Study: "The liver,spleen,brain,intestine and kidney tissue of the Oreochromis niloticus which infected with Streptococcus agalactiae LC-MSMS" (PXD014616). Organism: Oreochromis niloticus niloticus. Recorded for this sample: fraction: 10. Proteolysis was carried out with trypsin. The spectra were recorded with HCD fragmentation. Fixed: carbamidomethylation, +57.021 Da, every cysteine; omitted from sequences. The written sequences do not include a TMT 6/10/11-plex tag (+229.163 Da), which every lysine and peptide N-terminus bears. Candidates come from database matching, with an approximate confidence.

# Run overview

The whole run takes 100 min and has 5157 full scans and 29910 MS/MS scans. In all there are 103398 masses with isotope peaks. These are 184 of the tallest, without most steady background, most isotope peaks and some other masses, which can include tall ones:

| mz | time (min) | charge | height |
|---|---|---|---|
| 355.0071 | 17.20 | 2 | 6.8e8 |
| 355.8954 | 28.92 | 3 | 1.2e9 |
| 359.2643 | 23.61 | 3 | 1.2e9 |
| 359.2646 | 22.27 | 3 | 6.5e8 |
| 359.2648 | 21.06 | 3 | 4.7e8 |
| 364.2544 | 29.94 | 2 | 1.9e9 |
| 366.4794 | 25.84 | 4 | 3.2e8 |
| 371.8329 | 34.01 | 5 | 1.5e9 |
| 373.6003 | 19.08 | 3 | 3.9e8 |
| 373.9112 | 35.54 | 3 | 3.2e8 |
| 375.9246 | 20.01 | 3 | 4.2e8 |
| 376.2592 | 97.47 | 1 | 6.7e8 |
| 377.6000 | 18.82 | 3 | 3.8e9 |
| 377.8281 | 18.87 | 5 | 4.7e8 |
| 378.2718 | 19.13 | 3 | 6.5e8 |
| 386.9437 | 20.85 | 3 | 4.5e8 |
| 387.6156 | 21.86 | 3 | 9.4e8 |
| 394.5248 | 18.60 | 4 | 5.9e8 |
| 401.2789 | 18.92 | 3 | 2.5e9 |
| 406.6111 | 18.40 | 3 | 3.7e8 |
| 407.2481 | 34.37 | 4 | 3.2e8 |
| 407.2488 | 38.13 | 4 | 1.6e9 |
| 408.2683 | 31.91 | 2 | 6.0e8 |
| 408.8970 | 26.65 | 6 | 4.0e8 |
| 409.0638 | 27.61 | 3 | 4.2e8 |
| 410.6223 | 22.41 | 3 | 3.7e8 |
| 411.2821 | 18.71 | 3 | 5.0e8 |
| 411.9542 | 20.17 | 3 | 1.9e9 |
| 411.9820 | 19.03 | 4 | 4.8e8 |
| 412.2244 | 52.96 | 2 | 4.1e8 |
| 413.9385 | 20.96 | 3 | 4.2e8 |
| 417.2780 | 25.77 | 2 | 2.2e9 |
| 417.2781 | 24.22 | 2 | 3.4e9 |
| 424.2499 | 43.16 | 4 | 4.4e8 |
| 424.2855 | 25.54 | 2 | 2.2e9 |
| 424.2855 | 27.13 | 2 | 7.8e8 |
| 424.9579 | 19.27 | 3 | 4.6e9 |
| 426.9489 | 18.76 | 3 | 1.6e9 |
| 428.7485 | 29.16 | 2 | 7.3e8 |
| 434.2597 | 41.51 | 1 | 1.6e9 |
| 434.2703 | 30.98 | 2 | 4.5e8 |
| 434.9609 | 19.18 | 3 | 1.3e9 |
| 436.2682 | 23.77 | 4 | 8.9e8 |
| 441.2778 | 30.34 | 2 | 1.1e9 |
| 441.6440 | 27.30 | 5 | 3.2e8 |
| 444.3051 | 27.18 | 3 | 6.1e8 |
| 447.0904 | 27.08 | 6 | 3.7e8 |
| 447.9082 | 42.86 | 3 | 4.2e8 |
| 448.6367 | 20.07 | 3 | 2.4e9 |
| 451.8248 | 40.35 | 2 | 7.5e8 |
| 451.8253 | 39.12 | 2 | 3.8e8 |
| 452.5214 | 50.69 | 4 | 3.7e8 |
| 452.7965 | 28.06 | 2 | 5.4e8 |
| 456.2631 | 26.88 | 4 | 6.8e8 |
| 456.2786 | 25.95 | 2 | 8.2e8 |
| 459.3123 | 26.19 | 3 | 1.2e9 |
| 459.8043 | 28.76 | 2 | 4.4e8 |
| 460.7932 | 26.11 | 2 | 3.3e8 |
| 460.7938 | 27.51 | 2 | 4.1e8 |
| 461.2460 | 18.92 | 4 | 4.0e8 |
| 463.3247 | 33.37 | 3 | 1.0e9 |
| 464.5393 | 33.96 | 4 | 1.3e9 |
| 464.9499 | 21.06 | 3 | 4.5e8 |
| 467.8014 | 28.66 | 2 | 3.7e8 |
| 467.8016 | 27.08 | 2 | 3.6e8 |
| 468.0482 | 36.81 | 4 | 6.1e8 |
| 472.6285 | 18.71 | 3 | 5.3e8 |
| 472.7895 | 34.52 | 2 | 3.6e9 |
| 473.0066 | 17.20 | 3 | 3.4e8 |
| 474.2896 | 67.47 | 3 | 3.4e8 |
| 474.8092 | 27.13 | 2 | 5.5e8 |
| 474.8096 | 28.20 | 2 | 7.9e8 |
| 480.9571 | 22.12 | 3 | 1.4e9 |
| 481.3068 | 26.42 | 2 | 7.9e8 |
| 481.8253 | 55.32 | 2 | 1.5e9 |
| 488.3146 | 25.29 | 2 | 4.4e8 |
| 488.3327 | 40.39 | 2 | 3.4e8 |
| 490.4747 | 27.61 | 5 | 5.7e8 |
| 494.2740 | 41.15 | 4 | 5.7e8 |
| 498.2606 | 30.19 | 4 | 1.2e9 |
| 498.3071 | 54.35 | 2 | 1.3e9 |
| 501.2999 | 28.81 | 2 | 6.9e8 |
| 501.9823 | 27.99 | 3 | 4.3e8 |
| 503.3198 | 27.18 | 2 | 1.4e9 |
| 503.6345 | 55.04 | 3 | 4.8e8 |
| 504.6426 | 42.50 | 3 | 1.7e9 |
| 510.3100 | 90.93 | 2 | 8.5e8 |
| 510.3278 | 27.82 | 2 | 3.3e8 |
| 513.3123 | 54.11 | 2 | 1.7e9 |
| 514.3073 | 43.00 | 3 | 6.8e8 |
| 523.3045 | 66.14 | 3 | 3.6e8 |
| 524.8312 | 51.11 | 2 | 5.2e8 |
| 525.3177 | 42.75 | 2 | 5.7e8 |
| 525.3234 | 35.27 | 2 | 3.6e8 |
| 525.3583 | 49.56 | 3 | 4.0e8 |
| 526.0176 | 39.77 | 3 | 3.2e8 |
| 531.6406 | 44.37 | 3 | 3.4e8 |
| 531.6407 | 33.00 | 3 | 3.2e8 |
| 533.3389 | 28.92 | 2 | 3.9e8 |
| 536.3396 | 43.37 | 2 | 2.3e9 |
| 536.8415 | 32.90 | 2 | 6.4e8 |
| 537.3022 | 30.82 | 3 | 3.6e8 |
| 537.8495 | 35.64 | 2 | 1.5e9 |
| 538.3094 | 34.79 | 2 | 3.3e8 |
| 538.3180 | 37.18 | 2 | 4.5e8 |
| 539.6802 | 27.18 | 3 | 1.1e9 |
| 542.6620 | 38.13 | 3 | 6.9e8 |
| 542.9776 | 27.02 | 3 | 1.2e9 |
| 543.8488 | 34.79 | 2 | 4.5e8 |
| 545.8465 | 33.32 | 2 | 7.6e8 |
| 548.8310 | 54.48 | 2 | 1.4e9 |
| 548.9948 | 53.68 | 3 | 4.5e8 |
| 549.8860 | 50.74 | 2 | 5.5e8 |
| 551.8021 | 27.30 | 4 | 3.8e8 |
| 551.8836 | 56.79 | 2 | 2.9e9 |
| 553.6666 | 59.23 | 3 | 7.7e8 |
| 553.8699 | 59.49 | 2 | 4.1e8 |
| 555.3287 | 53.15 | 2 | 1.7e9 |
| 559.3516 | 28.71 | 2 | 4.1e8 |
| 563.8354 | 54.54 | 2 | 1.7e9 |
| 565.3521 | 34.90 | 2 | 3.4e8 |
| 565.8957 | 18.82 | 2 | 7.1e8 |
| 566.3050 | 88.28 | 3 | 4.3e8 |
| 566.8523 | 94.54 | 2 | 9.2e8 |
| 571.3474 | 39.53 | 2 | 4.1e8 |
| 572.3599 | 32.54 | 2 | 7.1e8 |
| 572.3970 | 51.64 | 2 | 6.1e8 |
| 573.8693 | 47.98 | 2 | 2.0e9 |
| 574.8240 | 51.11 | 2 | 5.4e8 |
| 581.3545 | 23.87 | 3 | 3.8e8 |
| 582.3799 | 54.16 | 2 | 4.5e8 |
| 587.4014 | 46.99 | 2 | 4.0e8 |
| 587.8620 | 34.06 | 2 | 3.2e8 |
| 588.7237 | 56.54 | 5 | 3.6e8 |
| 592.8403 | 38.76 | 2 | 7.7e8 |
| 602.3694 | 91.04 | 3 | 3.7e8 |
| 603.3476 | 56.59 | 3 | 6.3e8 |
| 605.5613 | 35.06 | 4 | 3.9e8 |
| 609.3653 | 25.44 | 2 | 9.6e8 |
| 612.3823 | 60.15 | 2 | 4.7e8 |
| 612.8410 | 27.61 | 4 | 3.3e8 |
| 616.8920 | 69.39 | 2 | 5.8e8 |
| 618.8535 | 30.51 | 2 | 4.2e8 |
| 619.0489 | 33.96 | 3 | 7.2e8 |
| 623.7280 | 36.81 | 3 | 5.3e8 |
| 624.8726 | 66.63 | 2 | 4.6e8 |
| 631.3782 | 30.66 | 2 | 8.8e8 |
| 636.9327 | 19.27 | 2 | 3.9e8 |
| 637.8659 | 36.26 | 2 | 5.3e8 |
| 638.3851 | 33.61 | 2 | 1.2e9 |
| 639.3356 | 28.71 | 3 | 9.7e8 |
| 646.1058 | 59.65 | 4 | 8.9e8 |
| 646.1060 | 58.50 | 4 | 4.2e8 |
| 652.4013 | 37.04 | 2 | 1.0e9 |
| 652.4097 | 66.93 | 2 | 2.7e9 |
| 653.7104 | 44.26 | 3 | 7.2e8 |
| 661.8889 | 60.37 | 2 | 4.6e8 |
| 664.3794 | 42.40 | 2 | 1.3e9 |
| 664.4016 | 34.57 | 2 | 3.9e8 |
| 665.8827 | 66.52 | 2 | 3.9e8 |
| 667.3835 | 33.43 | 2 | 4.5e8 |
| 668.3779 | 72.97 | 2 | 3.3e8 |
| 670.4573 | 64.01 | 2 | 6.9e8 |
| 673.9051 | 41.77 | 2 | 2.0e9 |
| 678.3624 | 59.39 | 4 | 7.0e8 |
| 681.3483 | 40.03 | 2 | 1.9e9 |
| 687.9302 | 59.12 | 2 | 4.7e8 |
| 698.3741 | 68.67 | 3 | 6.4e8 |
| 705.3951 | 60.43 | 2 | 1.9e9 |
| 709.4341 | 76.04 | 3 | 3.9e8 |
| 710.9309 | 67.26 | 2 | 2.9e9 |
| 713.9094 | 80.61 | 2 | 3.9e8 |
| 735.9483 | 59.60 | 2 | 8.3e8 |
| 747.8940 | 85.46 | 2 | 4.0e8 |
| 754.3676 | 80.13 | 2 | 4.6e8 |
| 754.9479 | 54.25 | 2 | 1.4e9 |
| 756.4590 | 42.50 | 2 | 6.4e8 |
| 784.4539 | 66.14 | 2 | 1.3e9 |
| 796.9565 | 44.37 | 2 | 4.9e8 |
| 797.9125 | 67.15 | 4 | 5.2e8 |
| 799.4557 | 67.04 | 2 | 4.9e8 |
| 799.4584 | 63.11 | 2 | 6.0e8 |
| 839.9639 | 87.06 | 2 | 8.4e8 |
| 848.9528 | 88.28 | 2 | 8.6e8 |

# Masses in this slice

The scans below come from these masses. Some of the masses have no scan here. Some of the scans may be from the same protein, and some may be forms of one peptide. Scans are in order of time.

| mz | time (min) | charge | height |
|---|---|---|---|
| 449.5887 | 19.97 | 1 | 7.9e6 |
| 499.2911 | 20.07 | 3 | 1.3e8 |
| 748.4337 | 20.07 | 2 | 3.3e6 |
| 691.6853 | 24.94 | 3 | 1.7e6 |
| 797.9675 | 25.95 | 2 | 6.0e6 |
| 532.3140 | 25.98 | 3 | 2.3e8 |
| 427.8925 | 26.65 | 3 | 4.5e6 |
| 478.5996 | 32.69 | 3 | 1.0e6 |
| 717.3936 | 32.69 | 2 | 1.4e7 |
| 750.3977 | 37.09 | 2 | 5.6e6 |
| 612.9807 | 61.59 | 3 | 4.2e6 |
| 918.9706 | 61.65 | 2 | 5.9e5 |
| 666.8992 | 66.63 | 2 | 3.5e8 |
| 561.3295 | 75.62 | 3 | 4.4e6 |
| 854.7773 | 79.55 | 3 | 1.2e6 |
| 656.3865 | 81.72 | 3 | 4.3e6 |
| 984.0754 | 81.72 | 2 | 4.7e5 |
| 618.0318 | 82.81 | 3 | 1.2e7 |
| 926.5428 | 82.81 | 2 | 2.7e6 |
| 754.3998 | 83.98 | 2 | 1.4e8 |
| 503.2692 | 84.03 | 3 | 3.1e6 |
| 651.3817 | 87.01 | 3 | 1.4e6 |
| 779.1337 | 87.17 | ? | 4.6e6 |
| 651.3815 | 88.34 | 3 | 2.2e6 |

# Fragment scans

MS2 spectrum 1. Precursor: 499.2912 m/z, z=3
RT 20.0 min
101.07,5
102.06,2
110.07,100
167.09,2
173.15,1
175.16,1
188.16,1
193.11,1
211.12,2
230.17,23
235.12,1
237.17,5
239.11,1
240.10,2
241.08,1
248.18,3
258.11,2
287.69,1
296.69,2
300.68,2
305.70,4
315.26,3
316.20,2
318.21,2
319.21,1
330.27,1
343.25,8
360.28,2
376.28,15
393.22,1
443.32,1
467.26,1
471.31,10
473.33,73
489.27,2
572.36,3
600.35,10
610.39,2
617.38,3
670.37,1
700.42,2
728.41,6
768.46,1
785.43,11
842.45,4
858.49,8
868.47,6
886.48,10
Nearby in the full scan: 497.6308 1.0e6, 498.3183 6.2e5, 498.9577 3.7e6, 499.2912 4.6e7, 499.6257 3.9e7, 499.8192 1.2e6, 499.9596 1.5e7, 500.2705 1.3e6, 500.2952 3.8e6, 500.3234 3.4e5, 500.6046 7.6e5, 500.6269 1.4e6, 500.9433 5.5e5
Assigned peaks: 376.28 -> y1; 473.33 -> y2; 237.17 -> y2 2+; 610.39 -> y3; 305.70 -> y3 2+; 343.25 -> b1; 471.31 -> b2; 600.35 -> b3; 728.41 -> b4; 785.43 -> b5; 886.48 -> b6; 868.47 -> b6-H2O; 315.26 -> a1; 443.32 -> a2; 572.36 -> a3; 700.42 -> a4; 858.49 -> a6; 211.12 -> internal-TH-CO; 235.12 -> internal-HP; 239.11 -> internal-TH; 240.10 -> internal-QE-H2O; 258.11 -> internal-QE; 101.07 -> imm. Q; 102.06 -> imm. E; 110.07 -> imm. H; 230.17 -> tag ion
Putative peptide: LQEQGTHPK
How sure: 99%
Lower-ranked matches: none in contention

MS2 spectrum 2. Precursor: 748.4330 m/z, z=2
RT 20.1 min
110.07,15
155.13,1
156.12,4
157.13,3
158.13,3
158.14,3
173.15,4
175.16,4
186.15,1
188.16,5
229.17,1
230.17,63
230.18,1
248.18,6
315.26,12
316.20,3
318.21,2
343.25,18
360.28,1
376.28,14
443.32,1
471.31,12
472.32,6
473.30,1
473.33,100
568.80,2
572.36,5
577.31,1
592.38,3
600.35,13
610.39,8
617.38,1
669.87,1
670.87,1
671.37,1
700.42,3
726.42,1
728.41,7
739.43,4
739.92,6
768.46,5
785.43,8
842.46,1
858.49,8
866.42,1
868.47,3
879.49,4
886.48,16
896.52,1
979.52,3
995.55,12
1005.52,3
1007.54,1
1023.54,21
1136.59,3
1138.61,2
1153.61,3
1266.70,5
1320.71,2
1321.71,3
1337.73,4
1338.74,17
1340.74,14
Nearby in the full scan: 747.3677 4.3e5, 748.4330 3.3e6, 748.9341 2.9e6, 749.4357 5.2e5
The same neutral mass as scan 1, in a different charge state and at about the same time. The peaks in common include that scan's b2, b3, b4, b5, b6, y1, y2 and y3.
Assigned peaks: 376.28 -> y1; 473.33 -> y2; 610.39 -> y3; 768.46 -> y5; 896.52 -> y6; 1153.61 -> y8; 577.31 -> y8 2+; 343.25 -> b1; 471.31 -> b2; 600.35 -> b3; 728.41 -> b4; 785.43 -> b5; 886.48 -> b6; 1023.54 -> b7; 592.38 -> y3-H2O; 879.49 -> y6-NH3; 1007.54 -> y7-H2O; 1136.59 -> y8-NH3; 568.80 -> y8-NH3 2+; 868.47 -> b6-H2O; 1005.52 -> b7-H2O; 315.26 -> a1; 443.32 -> a2; 572.36 -> a3; 700.42 -> a4; 858.49 -> a6; 995.55 -> a7; 739.43 -> precursor-H2O 2+; 739.92 -> precursor-NH3 2+; 110.07 -> imm. H; 230.17 -> tag ion
Putative peptide: LQEQGTHPK
How sure: 99%
Lower-ranked matches: none in contention

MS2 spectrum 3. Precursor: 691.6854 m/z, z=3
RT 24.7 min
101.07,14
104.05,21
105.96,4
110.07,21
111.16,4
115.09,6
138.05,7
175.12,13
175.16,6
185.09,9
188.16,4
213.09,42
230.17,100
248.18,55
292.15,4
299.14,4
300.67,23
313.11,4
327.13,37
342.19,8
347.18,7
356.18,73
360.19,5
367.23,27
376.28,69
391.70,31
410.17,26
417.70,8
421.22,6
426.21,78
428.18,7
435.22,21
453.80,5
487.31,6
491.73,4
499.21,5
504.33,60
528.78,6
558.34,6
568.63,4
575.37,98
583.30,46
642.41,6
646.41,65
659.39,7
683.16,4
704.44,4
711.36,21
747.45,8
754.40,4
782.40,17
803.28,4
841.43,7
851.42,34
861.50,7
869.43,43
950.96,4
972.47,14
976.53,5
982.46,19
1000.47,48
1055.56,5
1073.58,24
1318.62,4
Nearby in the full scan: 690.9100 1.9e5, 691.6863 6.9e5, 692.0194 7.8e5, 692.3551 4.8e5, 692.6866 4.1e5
Assigned peaks: 376.28 -> y1; 504.33 -> y2; 575.37 -> y3; 646.41 -> y4; 747.45 -> y5; 861.50 -> y6; 976.53 -> y7; 1073.58 -> y8; 367.23 -> b1; 583.30 -> b3; 292.15 -> b3 2+; 711.36 -> b4; 356.18 -> b4 2+; 782.40 -> b5; 391.70 -> b5 2+; 869.43 -> b6; 435.22 -> b6 2+; 1000.47 -> b7; 487.31 -> y2-NH3; 558.34 -> y3-NH3; 1055.56 -> y8-H2O; 528.78 -> y8-NH3 2+; 347.18 -> b4-H2O 2+; 851.42 -> b6-H2O; 426.21 -> b6-H2O 2+; 982.46 -> b7-H2O; 491.73 -> b7-H2O 2+; 754.40 -> a5; 841.43 -> a6; 972.47 -> a7; 185.09 -> internal-PD-CO; 213.09 -> internal-PD; 327.13 -> internal-PDN; 428.18 -> internal-PDNT; 499.21 -> internal-PDNTA; 101.07 -> imm. Q; 104.05 -> imm. M; 110.07 -> imm. H; 230.17 -> tag ion
Putative peptide: HTDQASMPDNTAAQK
How sure: 99%
Lower-ranked matches: none in contention

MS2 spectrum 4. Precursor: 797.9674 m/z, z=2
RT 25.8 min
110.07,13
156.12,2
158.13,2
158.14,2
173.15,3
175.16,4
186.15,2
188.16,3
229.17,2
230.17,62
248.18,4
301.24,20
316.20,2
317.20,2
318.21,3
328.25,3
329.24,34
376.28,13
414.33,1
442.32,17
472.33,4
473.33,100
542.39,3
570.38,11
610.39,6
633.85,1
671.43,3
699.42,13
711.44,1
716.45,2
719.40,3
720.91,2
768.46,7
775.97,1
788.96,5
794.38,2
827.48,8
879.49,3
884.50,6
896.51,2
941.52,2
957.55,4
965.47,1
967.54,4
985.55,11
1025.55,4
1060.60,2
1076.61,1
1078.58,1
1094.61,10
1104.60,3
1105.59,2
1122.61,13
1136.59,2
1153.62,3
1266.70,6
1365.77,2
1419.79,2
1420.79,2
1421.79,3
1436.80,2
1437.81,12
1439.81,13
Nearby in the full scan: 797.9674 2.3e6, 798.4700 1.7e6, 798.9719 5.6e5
Against scan 1, this peptide measures about 99.07 Da heavier. Shared peaks include scan 1's y1, y2 and y3. Shifted by that mass: that scan's b1 to 442.32 (b2 here), b2 to 570.38 (b3 here), b3 to 699.42 (b4 here), b4 to 827.48 (b5 here), b5 to 884.50 (b6 here).
Assigned peaks: 376.28 -> y1; 473.33 -> y2; 610.39 -> y3; 711.44 -> y4; 768.46 -> y5; 896.51 -> y6; 1025.55 -> y7; 1153.62 -> y8; 1266.70 -> y9; 633.85 -> y9 2+; 329.24 -> b1; 442.32 -> b2; 570.38 -> b3; 699.42 -> b4; 827.48 -> b5; 884.50 -> b6; 985.55 -> b7; 1122.61 -> b8; 879.49 -> y6-NH3; 1136.59 -> y8-NH3; 967.54 -> b7-H2O; 1104.60 -> b8-H2O; 1105.59 -> b8-NH3; 301.24 -> a1; 414.33 -> a2; 542.39 -> a3; 671.43 -> a4; 957.55 -> a7; 1094.61 -> a8; 788.96 -> precursor-H2O 2+; 110.07 -> imm. H; 230.17 -> tag ion
Putative peptide: VLQEQGTHPK
How sure: 99%
Lower-ranked matches: none in contention

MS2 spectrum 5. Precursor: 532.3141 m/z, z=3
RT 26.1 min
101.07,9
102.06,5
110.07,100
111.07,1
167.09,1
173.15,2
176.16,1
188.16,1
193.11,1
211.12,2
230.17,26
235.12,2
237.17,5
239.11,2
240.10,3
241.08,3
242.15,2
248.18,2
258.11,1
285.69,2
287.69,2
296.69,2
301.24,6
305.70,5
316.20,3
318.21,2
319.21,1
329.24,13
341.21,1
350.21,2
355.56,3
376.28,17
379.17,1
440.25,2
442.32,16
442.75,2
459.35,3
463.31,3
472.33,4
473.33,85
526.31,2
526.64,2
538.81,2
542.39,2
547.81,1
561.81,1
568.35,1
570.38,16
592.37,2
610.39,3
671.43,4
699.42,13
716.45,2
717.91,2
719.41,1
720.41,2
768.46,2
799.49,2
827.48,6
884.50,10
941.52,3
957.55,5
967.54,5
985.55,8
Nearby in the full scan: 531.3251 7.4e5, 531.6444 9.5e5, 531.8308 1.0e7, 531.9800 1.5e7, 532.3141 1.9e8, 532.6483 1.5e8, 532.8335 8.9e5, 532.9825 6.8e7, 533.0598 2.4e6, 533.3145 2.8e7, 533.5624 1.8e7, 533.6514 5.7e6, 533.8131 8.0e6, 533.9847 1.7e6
Same neutral mass as scan 4, at another charge and at about the same time. Recurring here: that scan's b4, b5, b6, b7, y1, y2, y3 and y5.
Assigned peaks: 376.28 -> y1; 473.33 -> y2; 237.17 -> y2 2+; 610.39 -> y3; 305.70 -> y3 2+; 768.46 -> y5; 329.24 -> b1; 442.32 -> b2; 570.38 -> b3; 699.42 -> b4; 827.48 -> b5; 884.50 -> b6; 985.55 -> b7; 561.81 -> b8 2+; 592.37 -> y3-H2O; 440.25 -> y6-NH3 2+; 967.54 -> b7-H2O; 301.24 -> a1; 542.39 -> a3; 671.43 -> a4; 799.49 -> a5; 957.55 -> a7; 526.31 -> precursor-H2O 3+; 526.64 -> precursor-NH3 3+; 211.12 -> internal-TH-CO; 235.12 -> internal-HP; 239.11 -> internal-TH; 240.10 -> internal-QE-H2O; 242.15 -> internal-LQ; 258.11 -> internal-QE; 101.07 -> imm. Q; 102.06 -> imm. E; 110.07 -> imm. H; 230.17 -> tag ion
Putative peptide: VLQEQGTHPK
How sure: 99%
Lower-ranked matches: none in contention

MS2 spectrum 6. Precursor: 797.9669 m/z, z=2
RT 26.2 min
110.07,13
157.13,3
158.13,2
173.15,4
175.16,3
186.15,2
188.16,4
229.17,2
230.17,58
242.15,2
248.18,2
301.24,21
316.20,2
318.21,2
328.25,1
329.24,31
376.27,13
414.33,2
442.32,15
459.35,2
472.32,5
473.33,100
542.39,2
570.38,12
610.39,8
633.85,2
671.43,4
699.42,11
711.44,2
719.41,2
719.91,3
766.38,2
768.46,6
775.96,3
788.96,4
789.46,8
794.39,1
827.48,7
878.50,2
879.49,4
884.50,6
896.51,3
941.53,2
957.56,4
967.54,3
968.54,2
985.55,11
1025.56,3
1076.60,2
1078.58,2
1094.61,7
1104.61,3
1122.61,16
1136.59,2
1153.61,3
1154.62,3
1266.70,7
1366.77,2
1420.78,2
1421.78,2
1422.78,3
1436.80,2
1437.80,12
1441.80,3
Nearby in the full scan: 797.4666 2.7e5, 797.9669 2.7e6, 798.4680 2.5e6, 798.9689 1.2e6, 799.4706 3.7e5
The same precursor as scan 4 and at about the same time. The peaks in common include scan 4's y3, y4, y5, y6, y7, y8, y9 and y9 2+.
Assigned peaks: 376.27 -> y1; 473.33 -> y2; 610.39 -> y3; 711.44 -> y4; 768.46 -> y5; 896.51 -> y6; 1025.56 -> y7; 1153.61 -> y8; 1266.70 -> y9; 633.85 -> y9 2+; 329.24 -> b1; 442.32 -> b2; 570.38 -> b3; 699.42 -> b4; 827.48 -> b5; 884.50 -> b6; 985.55 -> b7; 1122.61 -> b8; 878.50 -> y6-H2O; 879.49 -> y6-NH3; 1136.59 -> y8-NH3; 967.54 -> b7-H2O; 1104.61 -> b8-H2O; 301.24 -> a1; 414.33 -> a2; 542.39 -> a3; 671.43 -> a4; 957.56 -> a7; 1094.61 -> a8; 788.96 -> precursor-H2O 2+; 789.46 -> precursor-NH3 2+; 242.15 -> internal-LQ; 110.07 -> imm. H; 230.17 -> tag ion; 1154.62 -> y8 isotope
Putative peptide: VLQEQGTHPK
How sure: 99%
Lower-ranked matches: none in contention

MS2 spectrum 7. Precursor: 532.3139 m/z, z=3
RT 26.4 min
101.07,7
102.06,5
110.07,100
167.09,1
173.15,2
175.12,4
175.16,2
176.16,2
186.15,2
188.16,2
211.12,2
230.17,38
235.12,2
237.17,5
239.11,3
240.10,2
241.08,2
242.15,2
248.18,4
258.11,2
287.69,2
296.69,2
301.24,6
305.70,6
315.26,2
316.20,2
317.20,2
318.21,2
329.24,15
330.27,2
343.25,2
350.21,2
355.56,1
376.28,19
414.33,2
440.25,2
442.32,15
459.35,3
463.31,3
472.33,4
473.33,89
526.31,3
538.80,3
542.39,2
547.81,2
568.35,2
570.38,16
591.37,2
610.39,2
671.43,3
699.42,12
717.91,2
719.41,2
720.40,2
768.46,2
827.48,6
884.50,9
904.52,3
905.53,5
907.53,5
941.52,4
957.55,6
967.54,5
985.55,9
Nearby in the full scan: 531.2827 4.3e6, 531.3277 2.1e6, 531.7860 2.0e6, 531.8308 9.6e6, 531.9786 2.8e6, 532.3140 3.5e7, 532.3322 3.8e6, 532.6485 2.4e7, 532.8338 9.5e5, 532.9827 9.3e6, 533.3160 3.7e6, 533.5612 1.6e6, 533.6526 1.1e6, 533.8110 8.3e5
Same neutral mass as scan 4, in a different charge state. Shared peaks include that scan's b4, b5, b6, b7, y1, y2, y3 and y5.
Assigned peaks: 376.28 -> y1; 473.33 -> y2; 237.17 -> y2 2+; 610.39 -> y3; 305.70 -> y3 2+; 768.46 -> y5; 329.24 -> b1; 442.32 -> b2; 570.38 -> b3; 699.42 -> b4; 827.48 -> b5; 884.50 -> b6; 985.55 -> b7; 440.25 -> y6-NH3 2+; 967.54 -> b7-H2O; 301.24 -> a1; 414.33 -> a2; 542.39 -> a3; 671.43 -> a4; 957.55 -> a7; 526.31 -> precursor-H2O 3+; 211.12 -> internal-TH-CO; 235.12 -> internal-HP; 239.11 -> internal-TH; 240.10 -> internal-QE-H2O; 242.15 -> internal-LQ; 258.11 -> internal-QE; 101.07 -> imm. Q; 102.06 -> imm. E; 110.07 -> imm. H; 230.17 -> tag ion
Putative peptide: VLQEQGTHPK
How sure: 99%
Lower-ranked matches: none in contention

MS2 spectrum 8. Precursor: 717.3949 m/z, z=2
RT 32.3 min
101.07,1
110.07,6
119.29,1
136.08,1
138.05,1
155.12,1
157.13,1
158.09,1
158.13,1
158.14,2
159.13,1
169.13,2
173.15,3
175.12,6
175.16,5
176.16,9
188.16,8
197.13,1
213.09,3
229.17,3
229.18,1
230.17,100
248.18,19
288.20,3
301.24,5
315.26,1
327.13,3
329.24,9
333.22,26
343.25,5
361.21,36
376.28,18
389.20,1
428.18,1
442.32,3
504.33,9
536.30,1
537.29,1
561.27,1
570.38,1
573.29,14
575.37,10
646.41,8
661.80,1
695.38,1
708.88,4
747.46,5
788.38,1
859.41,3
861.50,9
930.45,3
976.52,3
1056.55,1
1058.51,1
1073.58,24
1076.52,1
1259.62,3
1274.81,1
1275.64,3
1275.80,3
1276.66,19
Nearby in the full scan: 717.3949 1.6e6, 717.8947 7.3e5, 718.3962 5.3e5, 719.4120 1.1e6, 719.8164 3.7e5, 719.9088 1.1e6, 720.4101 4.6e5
Against scan 3, this peptide measures about 639.26 Da lighter. Recurring here: scan 3's y1, y2, y3, y4, y5, y6, y7 and y8. Moved by the same mass: that scan's b7 to 361.21 (b1 here).
Assigned peaks: 376.28 -> y1; 504.33 -> y2; 575.37 -> y3; 646.41 -> y4; 747.46 -> y5; 861.50 -> y6; 976.52 -> y7; 1073.58 -> y8; 537.29 -> y8 2+; 361.21 -> b1; 573.29 -> b3; 788.38 -> b5; 859.41 -> b6; 930.45 -> b7; 1058.51 -> b8; 1056.55 -> y8-NH3; 333.22 -> a1; 708.88 -> precursor-NH3 2+; 213.09 -> internal-PD; 327.13 -> internal-PDN; 428.18 -> internal-PDNT; 101.07 -> imm. Q; 230.17 -> tag ion
Putative peptide: MPDNTAAQK
How sure: 99%
Lower-ranked matches: none in contention

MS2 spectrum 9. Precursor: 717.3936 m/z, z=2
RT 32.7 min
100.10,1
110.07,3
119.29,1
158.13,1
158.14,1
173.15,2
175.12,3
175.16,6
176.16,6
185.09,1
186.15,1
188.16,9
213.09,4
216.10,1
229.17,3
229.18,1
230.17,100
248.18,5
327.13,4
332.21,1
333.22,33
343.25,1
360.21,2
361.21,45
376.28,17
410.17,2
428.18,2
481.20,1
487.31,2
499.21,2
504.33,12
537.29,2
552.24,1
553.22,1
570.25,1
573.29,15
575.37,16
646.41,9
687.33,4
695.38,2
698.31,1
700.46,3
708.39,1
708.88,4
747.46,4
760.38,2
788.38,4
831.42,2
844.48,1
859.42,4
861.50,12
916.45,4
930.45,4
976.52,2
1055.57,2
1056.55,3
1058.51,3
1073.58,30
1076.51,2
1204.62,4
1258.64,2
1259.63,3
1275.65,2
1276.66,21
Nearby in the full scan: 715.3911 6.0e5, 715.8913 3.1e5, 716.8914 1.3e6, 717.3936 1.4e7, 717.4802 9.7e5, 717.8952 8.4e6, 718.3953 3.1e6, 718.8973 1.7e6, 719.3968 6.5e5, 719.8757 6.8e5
The same precursor as scan 8 and at about the same time. The peaks in common include that scan's y2, y3, y4, y5, y6, y7, y8 and y8 2+.
Assigned peaks: 376.28 -> y1; 504.33 -> y2; 575.37 -> y3; 646.41 -> y4; 747.46 -> y5; 861.50 -> y6; 976.52 -> y7; 1073.58 -> y8; 537.29 -> y8 2+; 361.21 -> b1; 573.29 -> b3; 687.33 -> b4; 788.38 -> b5; 859.42 -> b6; 930.45 -> b7; 1058.51 -> b8; 487.31 -> y2-NH3; 1055.57 -> y8-H2O; 1056.55 -> y8-NH3; 333.22 -> a1; 760.38 -> a5; 831.42 -> a6; 708.39 -> precursor-H2O 2+; 708.88 -> precursor-NH3 2+; 185.09 -> internal-PD-CO; 213.09 -> internal-PD; 216.10 -> internal-NT; 327.13 -> internal-PDN; 428.18 -> internal-PDNT; 499.21 -> internal-PDNTA; 570.25 -> internal-PDNTAA; 230.17 -> tag ion
Putative peptide: MPDNTAAQK
How sure: 99%
Lower-ranked matches: none in contention

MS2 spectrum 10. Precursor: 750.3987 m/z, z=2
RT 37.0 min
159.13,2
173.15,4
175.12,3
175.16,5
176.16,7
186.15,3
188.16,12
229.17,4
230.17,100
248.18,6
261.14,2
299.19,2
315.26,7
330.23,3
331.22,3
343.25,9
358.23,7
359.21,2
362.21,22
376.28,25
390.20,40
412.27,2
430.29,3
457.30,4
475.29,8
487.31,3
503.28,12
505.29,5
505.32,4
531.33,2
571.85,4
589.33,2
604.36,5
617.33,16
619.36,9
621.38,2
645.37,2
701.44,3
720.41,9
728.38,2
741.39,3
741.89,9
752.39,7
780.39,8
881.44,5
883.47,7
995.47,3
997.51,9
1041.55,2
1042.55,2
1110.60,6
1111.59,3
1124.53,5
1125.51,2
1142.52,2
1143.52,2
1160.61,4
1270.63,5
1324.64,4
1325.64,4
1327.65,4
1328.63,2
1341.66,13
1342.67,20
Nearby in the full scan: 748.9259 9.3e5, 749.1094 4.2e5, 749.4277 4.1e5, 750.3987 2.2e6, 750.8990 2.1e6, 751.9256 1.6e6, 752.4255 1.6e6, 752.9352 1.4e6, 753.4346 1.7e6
Assigned peaks: 376.28 -> y1; 505.32 -> y2; 619.36 -> y3; 720.41 -> y4; 883.47 -> y5; 997.51 -> y6; 1110.60 -> y7; 390.20 -> b1; 503.28 -> b2; 617.33 -> b3; 780.39 -> b4; 881.44 -> b5; 1124.53 -> b7; 487.31 -> y2-H2O; 362.21 -> a1; 475.29 -> a2; 589.33 -> a3; 752.39 -> a4; 741.39 -> precursor-H2O 2+; 741.89 -> precursor-NH3 2+; 230.17 -> tag ion
Putative peptide: CINYTNEK
How sure: 99%
Lower-ranked matches: none in contention

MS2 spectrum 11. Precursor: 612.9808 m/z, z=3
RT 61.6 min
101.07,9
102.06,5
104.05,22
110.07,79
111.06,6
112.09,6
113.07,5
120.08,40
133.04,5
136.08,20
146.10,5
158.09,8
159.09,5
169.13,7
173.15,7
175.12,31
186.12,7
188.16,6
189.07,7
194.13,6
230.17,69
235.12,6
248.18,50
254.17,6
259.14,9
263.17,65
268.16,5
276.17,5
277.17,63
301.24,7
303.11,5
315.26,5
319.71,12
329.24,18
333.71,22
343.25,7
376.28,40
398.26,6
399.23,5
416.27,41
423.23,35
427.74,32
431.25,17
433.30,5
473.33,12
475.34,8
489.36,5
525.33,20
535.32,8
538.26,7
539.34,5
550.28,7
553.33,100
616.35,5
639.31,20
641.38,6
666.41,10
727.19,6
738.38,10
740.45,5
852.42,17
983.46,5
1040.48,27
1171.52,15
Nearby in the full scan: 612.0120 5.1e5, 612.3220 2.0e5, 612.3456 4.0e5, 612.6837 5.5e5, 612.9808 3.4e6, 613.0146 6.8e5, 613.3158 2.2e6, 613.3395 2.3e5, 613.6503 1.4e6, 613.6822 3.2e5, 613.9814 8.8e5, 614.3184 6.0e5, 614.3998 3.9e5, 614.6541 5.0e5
Assigned peaks: 175.12 -> y1; 276.17 -> y2; 423.23 -> y3; 538.26 -> y4; 639.31 -> y5; 738.38 -> y6; 852.42 -> y7; 983.46 -> y8; 1040.48 -> y9; 1171.52 -> y10; 329.24 -> b1; 416.27 -> b2; 553.33 -> b3; 277.17 -> b3 2+; 666.41 -> b4; 333.71 -> b4 2+; 399.23 -> b5 2+; 427.74 -> b6 2+; 550.28 -> b8 2+; 158.09 -> y1-NH3; 259.14 -> y2-NH3; 398.26 -> b2-H2O; 535.32 -> b3-H2O; 268.16 -> b3-H2O 2+; 301.24 -> a1; 525.33 -> a3; 189.07 -> internal-MG; 303.11 -> internal-GMN; 104.05 -> imm. M; 110.07 -> imm. H; 112.09 -> imm. R-NH3; 120.08 -> imm. F; 230.17 -> tag ion
Putative peptide: VSHLMGMNVTDFTR
How sure: 99%
Lower-ranked matches: none in contention

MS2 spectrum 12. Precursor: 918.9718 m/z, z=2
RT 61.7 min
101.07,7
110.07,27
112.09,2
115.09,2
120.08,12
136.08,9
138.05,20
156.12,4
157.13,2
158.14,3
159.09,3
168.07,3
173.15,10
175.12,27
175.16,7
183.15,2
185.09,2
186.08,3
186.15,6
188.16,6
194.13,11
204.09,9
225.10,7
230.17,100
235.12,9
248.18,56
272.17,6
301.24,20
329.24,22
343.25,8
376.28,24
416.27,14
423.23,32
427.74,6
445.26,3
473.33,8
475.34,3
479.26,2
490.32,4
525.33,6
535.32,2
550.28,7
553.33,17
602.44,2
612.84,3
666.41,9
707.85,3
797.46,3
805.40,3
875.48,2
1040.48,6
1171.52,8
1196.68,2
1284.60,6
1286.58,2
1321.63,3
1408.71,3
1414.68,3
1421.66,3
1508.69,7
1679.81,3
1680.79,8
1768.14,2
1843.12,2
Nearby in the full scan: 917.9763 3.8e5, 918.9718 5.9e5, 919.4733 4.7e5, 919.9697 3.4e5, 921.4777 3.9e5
Same neutral mass as scan 11, at another charge and at about the same time. The peaks in common include scan 11's b2, b3, b4, b8 2+, y1, y3, y9 and y10.
Assigned peaks: 175.12 -> y1; 423.23 -> y3; 1040.48 -> y9; 1171.52 -> y10; 1284.60 -> y11; 1421.66 -> y12; 1508.69 -> y13; 329.24 -> b1; 416.27 -> b2; 553.33 -> b3; 666.41 -> b4; 797.46 -> b5; 550.28 -> b8 2+; 707.85 -> b11 2+; 535.32 -> b3-H2O; 301.24 -> a1; 525.33 -> a3; 110.07 -> imm. H; 112.09 -> imm. R-NH3; 120.08 -> imm. F; 230.17 -> tag ion
Putative peptide: VSHLMGMNVTDFTR
How sure: 99%
Lower-ranked matches: none in contention

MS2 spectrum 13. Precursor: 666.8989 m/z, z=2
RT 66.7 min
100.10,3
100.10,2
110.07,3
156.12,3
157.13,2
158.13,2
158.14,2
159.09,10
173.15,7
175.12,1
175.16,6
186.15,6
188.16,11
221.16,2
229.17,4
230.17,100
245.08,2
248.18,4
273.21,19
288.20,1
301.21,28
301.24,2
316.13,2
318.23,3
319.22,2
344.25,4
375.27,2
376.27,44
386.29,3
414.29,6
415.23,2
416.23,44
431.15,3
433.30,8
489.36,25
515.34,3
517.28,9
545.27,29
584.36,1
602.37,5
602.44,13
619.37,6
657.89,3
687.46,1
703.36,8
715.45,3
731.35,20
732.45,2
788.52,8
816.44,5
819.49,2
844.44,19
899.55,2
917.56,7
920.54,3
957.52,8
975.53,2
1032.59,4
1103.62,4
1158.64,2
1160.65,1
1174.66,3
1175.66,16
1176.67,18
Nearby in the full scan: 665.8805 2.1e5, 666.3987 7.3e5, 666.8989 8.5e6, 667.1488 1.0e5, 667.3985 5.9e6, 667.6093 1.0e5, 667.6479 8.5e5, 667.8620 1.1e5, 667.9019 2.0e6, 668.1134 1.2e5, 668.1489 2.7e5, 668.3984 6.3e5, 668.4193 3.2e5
Assigned peaks: 376.27 -> y1; 489.36 -> y2; 602.44 -> y3; 788.52 -> y4; 917.56 -> y5; 1032.59 -> y6; 301.21 -> b1; 416.23 -> b2; 545.27 -> b3; 731.35 -> b4; 844.44 -> b5; 957.52 -> b6; 899.55 -> y5-H2O; 273.21 -> a1; 517.28 -> a3; 703.36 -> a4; 816.44 -> a5; 657.89 -> precursor-H2O 2+; 245.08 -> internal-DE; 316.13 -> internal-EW; 431.15 -> internal-DEW; 159.09 -> imm. W; 230.17 -> tag ion
Putative peptide: ADEWLLK
How sure: 99%
Lower-ranked matches: none in contention

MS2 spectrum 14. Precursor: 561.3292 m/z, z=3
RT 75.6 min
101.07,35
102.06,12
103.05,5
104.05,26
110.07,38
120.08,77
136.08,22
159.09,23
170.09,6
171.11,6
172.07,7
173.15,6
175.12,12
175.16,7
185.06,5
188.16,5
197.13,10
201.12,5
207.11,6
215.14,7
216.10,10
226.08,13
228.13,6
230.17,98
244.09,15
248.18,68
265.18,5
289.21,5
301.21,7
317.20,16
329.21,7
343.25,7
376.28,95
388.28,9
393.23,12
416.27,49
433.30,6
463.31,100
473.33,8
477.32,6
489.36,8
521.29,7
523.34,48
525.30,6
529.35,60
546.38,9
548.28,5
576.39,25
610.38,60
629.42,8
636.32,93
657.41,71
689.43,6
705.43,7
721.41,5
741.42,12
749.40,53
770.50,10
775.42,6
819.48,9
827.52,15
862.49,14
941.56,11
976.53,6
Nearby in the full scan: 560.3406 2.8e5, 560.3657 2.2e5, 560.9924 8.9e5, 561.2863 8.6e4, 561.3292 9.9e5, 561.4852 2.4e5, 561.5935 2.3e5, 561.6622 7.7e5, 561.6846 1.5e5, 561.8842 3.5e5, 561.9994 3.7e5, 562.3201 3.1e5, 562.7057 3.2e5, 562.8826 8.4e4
Assigned peaks: 376.28 -> y1; 523.34 -> y2; 610.38 -> y3; 741.42 -> y4; 317.20 -> b1; 416.27 -> b2; 529.35 -> b3; 657.41 -> b4; 770.50 -> b5; 827.52 -> b6; 941.56 -> b7; 289.21 -> a1; 388.28 -> a2; 629.42 -> a4; 101.07 -> imm. Q; 104.05 -> imm. M; 120.08 -> imm. F; 230.17 -> tag ion
Putative peptide: SVLQLGNMSFK
How sure: 99%
Lower-ranked matches: none in contention

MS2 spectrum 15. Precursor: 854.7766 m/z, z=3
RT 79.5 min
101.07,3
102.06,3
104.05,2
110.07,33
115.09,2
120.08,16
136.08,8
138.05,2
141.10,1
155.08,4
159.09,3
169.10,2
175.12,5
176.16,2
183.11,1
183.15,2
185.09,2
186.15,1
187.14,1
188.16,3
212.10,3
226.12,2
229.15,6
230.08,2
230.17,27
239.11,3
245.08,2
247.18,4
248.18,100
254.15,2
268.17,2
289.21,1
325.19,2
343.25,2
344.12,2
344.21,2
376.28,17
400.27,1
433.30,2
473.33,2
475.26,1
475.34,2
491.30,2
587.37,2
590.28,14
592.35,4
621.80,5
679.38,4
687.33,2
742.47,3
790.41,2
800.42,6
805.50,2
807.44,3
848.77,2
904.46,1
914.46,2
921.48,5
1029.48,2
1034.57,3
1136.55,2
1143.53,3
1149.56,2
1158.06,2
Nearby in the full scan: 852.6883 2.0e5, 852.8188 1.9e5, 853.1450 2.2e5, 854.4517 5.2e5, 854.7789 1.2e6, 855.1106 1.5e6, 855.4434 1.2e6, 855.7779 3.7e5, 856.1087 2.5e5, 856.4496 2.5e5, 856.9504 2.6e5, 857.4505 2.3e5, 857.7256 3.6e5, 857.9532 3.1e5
Assigned peaks: 376.28 -> y1; 491.30 -> y2; 592.35 -> y3; 679.38 -> y4; 807.44 -> y5; 921.48 -> y6; 1034.57 -> y7; 344.21 -> b1; 475.26 -> b2; 590.28 -> b3; 687.33 -> b4; 800.42 -> b5; 914.46 -> b6; 1029.48 -> b7; 1143.53 -> b8; 790.41 -> y5-NH3; 904.46 -> y6-NH3; 848.77 -> precursor-NH3 3+; 325.19 -> internal-PLN; 344.12 -> internal-NDN; 101.07 -> imm. Q; 104.05 -> imm. M; 230.17 -> tag ion
Putative peptide: NMDPLNDNVATLLNQSTDK via the M+1 peak
How sure: 98%
Lower-ranked matches: none in contention

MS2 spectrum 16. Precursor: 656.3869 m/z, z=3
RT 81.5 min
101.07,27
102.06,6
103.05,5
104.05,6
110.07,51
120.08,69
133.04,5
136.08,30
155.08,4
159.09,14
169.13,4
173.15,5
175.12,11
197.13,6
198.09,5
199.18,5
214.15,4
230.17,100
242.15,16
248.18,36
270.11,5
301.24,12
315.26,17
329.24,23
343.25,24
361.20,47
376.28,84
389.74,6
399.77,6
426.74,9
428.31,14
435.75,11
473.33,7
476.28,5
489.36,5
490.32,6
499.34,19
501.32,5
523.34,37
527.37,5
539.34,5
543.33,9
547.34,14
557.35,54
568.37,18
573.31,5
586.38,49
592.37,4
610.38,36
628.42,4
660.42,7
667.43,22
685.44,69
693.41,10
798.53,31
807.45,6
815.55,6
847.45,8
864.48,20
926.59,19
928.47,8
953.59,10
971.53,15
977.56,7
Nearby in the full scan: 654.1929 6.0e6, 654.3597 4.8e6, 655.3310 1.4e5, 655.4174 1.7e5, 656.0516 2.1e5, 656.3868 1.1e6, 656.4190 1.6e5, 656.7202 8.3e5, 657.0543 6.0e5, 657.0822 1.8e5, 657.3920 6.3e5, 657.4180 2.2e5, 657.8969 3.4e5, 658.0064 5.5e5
Compared with scan 14, this peptide measures about 285.17 Da heavier. The peaks in common include that scan's y1, y2 and y3.
Assigned peaks: 376.28 -> y1; 523.34 -> y2; 610.38 -> y3; 928.47 -> y6; 329.24 -> b1; 428.31 -> b2; 499.34 -> b3; 586.38 -> b4; 685.44 -> b5; 798.53 -> b6; 926.59 -> b7; 592.37 -> y3-H2O; 693.41 -> y4-CH4SO; 807.45 -> y5-CH4SO; 864.48 -> y6-CH4SO; 977.56 -> y7-CH4SO; 568.37 -> b4-H2O; 667.43 -> b5-H2O; 301.24 -> a1; 214.15 -> internal-LQ-CO; 242.15 -> internal-LQ; 101.07 -> imm. Q; 104.05 -> imm. M; 120.08 -> imm. F; 230.17 -> tag ion
Putative peptide: VVASVLQLGNM[Oxidation]SFK
How sure: 99%
Lower-ranked matches: none in contention

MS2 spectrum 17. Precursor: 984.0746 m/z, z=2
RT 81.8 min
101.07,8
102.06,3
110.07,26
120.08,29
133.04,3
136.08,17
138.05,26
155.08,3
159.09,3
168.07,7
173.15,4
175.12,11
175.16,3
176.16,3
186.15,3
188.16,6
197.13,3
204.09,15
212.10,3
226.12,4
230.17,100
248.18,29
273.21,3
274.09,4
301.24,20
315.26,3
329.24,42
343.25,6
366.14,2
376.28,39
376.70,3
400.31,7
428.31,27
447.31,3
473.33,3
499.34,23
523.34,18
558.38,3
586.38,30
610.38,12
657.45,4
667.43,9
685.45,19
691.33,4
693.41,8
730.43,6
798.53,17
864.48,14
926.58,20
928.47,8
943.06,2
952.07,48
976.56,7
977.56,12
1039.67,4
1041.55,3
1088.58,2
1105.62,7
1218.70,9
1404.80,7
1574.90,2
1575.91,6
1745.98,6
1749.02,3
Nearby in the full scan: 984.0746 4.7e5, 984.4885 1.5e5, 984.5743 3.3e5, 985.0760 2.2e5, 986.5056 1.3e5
The same neutral mass as scan 16, at another charge and at about the same time. The peaks in common include that scan's b4, b5, b6, b7, y1, y2, y3 and y6.
Assigned peaks: 376.28 -> y1; 523.34 -> y2; 610.38 -> y3; 928.47 -> y6; 329.24 -> b1; 428.31 -> b2; 499.34 -> b3; 586.38 -> b4; 685.45 -> b5; 798.53 -> b6; 926.58 -> b7; 1039.67 -> b8; 693.41 -> y4-CH4SO; 864.48 -> y6-CH4SO; 977.56 -> y7-CH4SO; 1105.62 -> y8-CH4SO; 1218.70 -> y9-CH4SO; 1404.80 -> y11-CH4SO; 1574.90 -> y13-CH4SO; 667.43 -> b5-H2O; 301.24 -> a1; 400.31 -> a2; 558.38 -> a4; 657.45 -> a5; 952.07 -> precursor-CH4SO 2+; 101.07 -> imm. Q; 120.08 -> imm. F; 230.17 -> tag ion
Putative peptide: VVASVLQLGNM[Oxidation]SFK
How sure: 99%
Lower-ranked matches: none in contention

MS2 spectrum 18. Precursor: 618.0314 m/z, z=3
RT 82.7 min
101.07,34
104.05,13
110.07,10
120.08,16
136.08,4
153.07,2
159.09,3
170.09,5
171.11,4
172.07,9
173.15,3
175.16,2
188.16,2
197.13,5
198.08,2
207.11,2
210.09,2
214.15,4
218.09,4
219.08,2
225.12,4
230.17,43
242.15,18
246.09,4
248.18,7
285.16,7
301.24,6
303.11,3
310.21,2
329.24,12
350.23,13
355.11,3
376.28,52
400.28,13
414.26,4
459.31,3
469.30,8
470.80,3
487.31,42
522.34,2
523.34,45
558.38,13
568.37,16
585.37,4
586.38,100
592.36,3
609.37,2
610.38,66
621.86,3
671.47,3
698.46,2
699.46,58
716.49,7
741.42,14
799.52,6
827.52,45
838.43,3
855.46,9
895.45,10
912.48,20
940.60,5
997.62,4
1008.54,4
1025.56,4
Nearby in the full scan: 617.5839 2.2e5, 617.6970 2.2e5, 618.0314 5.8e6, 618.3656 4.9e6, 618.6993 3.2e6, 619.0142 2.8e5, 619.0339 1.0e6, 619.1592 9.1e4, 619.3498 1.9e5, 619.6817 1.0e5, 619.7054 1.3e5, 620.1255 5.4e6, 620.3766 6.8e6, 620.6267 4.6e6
Relative to scan 14, the neutral mass is about 170.11 Da heavier. Shared peaks include scan 14's y1, y2, y3 and y4. Shifted by that mass: scan 14's b1 to 487.31 (b3 here), b2 to 586.38 (b4 here), b3 to 699.46 (b5 here), b4 to 827.52 (b6 here), b5 to 940.60 (b7 here).
Assigned peaks: 376.28 -> y1; 523.34 -> y2; 610.38 -> y3; 741.42 -> y4; 855.46 -> y5; 912.48 -> y6; 1025.56 -> y7; 329.24 -> b1; 400.28 -> b2; 487.31 -> b3; 586.38 -> b4; 699.46 -> b5; 827.52 -> b6; 940.60 -> b7; 997.62 -> b8; 592.36 -> y3-H2O; 838.43 -> y5-NH3; 895.45 -> y6-NH3; 1008.54 -> y7-NH3; 469.30 -> b3-H2O; 568.37 -> b4-H2O; 301.24 -> a1; 459.31 -> a3; 558.38 -> a4; 671.47 -> a5; 799.52 -> a6; 171.11 -> internal-LG; 172.07 -> internal-GN; 214.15 -> internal-LQ-CO; 218.09 -> internal-NM-CO; 219.08 -> internal-MS; 242.15 -> internal-LQ; 246.09 -> internal-NM; 285.16 -> internal-LGN; 303.11 -> internal-GNM; 101.07 -> imm. Q; 104.05 -> imm. M; 120.08 -> imm. F; 230.17 -> tag ion
Putative peptide: VASVLQLGNMSFK
How sure: 99%
Lower-ranked matches: none in contention

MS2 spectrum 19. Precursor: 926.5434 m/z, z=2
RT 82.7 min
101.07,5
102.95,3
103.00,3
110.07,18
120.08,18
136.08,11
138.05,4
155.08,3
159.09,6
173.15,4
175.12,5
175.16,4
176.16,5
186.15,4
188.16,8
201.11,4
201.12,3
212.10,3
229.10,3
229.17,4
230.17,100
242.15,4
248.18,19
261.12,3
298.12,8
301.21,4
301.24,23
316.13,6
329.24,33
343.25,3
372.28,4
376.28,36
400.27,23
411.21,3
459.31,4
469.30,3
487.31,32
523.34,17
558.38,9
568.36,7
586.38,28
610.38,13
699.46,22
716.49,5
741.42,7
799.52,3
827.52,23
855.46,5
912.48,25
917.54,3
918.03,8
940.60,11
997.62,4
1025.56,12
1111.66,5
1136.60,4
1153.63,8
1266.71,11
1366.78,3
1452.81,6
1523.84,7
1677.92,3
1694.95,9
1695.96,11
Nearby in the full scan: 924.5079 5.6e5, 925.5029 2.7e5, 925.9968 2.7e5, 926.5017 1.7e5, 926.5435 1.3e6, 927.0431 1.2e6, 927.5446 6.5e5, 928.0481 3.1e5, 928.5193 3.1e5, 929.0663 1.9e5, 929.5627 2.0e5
The same neutral mass as scan 18, in a different charge state and at about the same time. The peaks in common include that scan's b8, y1, y2, y3, y4, y5, y6 and y7.
Assigned peaks: 376.28 -> y1; 523.34 -> y2; 610.38 -> y3; 741.42 -> y4; 855.46 -> y5; 912.48 -> y6; 1025.56 -> y7; 1153.63 -> y8; 1266.71 -> y9; 1452.81 -> y11; 1523.84 -> y12; 329.24 -> b1; 400.27 -> b2; 487.31 -> b3; 586.38 -> b4; 699.46 -> b5; 827.52 -> b6; 940.60 -> b7; 997.62 -> b8; 1111.66 -> b9; 1136.60 -> y8-NH3; 469.30 -> b3-H2O; 568.36 -> b4-H2O; 301.24 -> a1; 372.28 -> a2; 459.31 -> a3; 558.38 -> a4; 799.52 -> a6; 917.54 -> precursor-H2O 2+; 918.03 -> precursor-NH3 2+; 242.15 -> internal-LQ; 101.07 -> imm. Q; 120.08 -> imm. F; 230.17 -> tag ion
Putative peptide: VASVLQLGNMSFK
How sure: 99%
Lower-ranked matches: none in contention

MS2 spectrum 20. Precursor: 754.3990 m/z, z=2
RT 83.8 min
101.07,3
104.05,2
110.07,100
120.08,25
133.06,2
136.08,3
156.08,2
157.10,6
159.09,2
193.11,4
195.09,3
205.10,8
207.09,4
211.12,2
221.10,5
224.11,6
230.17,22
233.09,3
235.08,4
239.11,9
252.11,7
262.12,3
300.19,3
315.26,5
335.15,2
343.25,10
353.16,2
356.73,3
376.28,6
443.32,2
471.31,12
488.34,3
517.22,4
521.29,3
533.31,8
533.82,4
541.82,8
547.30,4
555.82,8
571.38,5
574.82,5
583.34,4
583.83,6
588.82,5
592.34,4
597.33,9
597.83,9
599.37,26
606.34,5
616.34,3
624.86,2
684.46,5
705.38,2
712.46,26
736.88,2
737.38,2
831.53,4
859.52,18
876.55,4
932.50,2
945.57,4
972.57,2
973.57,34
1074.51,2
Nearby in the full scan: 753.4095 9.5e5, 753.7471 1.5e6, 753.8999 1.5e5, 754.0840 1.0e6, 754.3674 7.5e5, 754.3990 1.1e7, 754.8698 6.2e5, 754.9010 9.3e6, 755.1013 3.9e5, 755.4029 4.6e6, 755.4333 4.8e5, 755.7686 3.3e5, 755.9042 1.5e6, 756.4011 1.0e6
Assigned peaks: 343.25 -> b1; 471.31 -> b2; 599.37 -> b3; 712.46 -> b4; 859.52 -> b5; 973.57 -> b6; 555.82 -> b7 2+; 606.34 -> b8 2+; 517.22 -> y4-H2O; 547.30 -> b7-NH3 2+; 597.33 -> b8-H2O 2+; 597.83 -> b8-NH3 2+; 315.26 -> a1; 443.32 -> a2; 571.38 -> a3; 684.46 -> a4; 831.53 -> a5; 945.57 -> a6; 205.10 -> internal-TM-CO; 211.12 -> internal-HT-CO; 221.10 -> internal-HT-H2O; 224.11 -> internal-NH-CO; 233.09 -> internal-TM; 239.11 -> internal-HT; 252.11 -> internal-NH; 262.12 -> internal-FN; 335.15 -> internal-NHT-H2O; 353.16 -> internal-NHT; 101.07 -> imm. Q; 104.05 -> imm. M; 110.07 -> imm. H; 120.08 -> imm. F; 230.17 -> tag ion
Putative peptide: LQQLFNHTMF
How sure: 99%
Lower-ranked matches: none in contention

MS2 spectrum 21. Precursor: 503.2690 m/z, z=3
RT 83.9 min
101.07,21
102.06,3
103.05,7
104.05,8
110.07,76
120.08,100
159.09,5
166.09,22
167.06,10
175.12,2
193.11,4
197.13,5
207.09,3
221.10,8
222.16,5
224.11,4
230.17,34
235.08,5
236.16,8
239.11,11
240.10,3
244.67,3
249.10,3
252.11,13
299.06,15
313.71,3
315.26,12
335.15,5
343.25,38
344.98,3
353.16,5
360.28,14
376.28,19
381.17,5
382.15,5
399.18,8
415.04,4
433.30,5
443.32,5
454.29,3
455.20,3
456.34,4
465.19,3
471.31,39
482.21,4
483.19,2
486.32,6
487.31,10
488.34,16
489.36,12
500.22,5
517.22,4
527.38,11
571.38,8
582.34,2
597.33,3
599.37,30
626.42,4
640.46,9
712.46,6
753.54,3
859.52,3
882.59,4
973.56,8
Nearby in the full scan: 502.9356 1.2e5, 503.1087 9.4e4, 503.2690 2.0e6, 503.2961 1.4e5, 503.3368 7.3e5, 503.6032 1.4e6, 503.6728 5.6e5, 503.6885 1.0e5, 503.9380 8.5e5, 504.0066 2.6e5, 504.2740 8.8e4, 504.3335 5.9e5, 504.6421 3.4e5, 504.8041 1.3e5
Same neutral mass as scan 20, in a different charge state and at about the same time. Recurring here: scan 20's b1, b2, b3, b4, b5 and b6.
Assigned peaks: 166.09 -> y1; 343.25 -> b1; 471.31 -> b2; 599.37 -> b3; 712.46 -> b4; 859.52 -> b5; 973.56 -> b6; 517.22 -> y4-H2O; 454.29 -> b2-NH3; 582.34 -> b3-NH3; 597.33 -> b8-H2O 2+; 315.26 -> a1; 443.32 -> a2; 571.38 -> a3; 221.10 -> internal-HT-H2O; 224.11 -> internal-NH-CO; 239.11 -> internal-HT; 252.11 -> internal-NH; 335.15 -> internal-NHT-H2O; 353.16 -> internal-NHT; 399.18 -> internal-FNH; 500.22 -> internal-FNHT; 101.07 -> imm. Q; 104.05 -> imm. M; 110.07 -> imm. H; 120.08 -> imm. F; 230.17 -> tag ion
Putative peptide: LQQLFNHTMF
How sure: 99%
Lower-ranked matches: none in contention

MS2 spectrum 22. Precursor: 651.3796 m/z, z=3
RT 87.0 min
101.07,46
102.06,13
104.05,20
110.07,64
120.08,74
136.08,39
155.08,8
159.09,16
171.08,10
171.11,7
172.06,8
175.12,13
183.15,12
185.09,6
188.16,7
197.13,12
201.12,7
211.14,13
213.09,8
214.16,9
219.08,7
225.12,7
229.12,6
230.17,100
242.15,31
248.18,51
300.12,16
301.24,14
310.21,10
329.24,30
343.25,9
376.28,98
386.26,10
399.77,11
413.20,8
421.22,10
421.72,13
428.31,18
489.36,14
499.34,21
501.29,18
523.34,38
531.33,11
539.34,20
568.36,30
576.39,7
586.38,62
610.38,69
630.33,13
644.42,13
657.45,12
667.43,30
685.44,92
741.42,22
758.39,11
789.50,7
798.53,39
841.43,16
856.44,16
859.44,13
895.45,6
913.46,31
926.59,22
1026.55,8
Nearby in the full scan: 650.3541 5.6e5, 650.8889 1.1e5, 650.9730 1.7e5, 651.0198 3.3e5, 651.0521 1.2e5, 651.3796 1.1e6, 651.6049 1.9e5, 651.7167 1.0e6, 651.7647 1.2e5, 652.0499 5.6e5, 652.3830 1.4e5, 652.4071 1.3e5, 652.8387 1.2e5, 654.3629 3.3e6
Compared with scan 17, this peptide measures about 15.02 Da lighter. Recurring here: scan 17's b3, b4, b5, b6, b7, y1, y2 and y3. Moved by the same mass: that scan's y6 to 913.46.
Assigned peaks: 376.28 -> y1; 523.34 -> y2; 610.38 -> y3; 741.42 -> y4; 856.44 -> y5; 913.46 -> y6; 1026.55 -> y7; 329.24 -> b1; 428.31 -> b2; 499.34 -> b3; 586.38 -> b4; 685.44 -> b5; 798.53 -> b6; 926.59 -> b7; 895.45 -> y6-H2O; 568.36 -> b4-H2O; 667.43 -> b5-H2O; 301.24 -> a1; 657.45 -> a5; 171.11 -> internal-VA; 214.16 -> internal-LQ-CO; 219.08 -> internal-MS; 242.15 -> internal-LQ; 101.07 -> imm. Q; 104.05 -> imm. M; 120.08 -> imm. F; 230.17 -> tag ion
Putative peptide: VVASVLQLGN[Deamidated]MSFK
How sure: 99%
Lower-ranked matches: none in contention

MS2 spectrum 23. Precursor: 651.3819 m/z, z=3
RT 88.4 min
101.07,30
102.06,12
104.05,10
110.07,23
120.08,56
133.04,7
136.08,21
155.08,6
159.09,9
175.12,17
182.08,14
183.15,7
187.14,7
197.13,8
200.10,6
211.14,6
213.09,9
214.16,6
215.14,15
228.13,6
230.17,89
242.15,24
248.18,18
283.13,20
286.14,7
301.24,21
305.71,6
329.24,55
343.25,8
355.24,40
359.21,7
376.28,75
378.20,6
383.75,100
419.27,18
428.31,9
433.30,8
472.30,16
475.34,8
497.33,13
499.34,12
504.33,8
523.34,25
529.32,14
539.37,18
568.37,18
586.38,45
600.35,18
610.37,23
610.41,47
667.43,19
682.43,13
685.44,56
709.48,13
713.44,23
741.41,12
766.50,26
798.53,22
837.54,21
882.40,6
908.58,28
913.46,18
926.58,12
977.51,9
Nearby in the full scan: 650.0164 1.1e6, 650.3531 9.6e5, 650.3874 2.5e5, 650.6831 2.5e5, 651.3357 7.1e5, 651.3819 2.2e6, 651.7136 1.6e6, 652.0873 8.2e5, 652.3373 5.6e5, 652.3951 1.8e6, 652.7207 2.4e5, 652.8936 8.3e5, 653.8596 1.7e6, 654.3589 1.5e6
The same precursor as scan 22. The peaks in common include that scan's b5, b6, b7, y1, y2, y3, y4 and y6.
Assigned peaks: 376.28 -> y1; 523.34 -> y2; 610.37 -> y3; 741.41 -> y4; 913.46 -> y6; 329.24 -> b1; 428.31 -> b2; 499.34 -> b3; 586.38 -> b4; 685.44 -> b5; 798.53 -> b6; 926.58 -> b7; 568.37 -> b4-H2O; 667.43 -> b5-H2O; 908.58 -> b7-H2O; 301.24 -> a1; 286.14 -> internal-LGN[Deamidated]; 101.07 -> imm. Q; 104.05 -> imm. M; 120.08 -> imm. F; 230.17 -> tag ion
Putative peptide: VVASVLQLGN[Deamidated]MSFK
How sure: 98%
Lower-ranked matches: none in contention

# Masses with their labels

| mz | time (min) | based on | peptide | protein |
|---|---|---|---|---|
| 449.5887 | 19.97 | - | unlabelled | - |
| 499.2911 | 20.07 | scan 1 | LQEQGTHPK | MYH9 |
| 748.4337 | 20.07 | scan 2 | LQEQGTHPK | MYH9 |
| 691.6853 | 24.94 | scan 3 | HTDQASMPDNTAAQK | MYH9 |
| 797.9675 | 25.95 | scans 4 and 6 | VLQEQGTHPK | MYH9 |
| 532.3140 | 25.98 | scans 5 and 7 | VLQEQGTHPK | MYH9 |
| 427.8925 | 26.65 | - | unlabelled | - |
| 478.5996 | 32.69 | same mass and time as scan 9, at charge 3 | MPDNTAAQK | MYH9 |
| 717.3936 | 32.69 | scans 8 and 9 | MPDNTAAQK | MYH9 |
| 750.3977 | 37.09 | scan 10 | CINYTNEK | MYH9 |
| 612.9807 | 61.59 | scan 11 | VSHLMGMNVTDFTR | MYH9 |
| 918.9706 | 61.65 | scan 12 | VSHLMGMNVTDFTR | MYH9 |
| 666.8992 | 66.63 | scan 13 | ADEWLLK | MYH9 |
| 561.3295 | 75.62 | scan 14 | SVLQLGNMSFK | MYH9 |
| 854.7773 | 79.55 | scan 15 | NMDPLNDNVATLLNQSTDK via the M+1 peak | MYH9 |
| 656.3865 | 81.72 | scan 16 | VVASVLQLGNM[Oxidation]SFK | MYH9 |
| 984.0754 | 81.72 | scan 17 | VVASVLQLGNM[Oxidation]SFK | MYH9 |
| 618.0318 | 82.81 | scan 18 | VASVLQLGNMSFK | MYH9 |
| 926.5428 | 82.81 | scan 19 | VASVLQLGNMSFK | MYH9 |
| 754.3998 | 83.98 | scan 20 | LQQLFNHTMF | MYH9 |
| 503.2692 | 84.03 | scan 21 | LQQLFNHTMF | MYH9 |
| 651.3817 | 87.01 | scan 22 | VVASVLQLGN[Deamidated]MSFK | MYH9 |
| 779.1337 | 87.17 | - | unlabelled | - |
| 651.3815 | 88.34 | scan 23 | VVASVLQLGN[Deamidated]MSFK | MYH9 |

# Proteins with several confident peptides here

- Scans 1, 2, 3, 4, 5, 6, 7, 8, 9, 10, 11, 12, 13, 14, 15, 16, 17, 18, 19, 20, 21, 22 and 23: 12 peptides of Myosin-9 (MYH9, A0A669EBV6). These scans cover residues 339-352, 356-384, 465-482, 543-552 and 578-603 of its 1971 residues.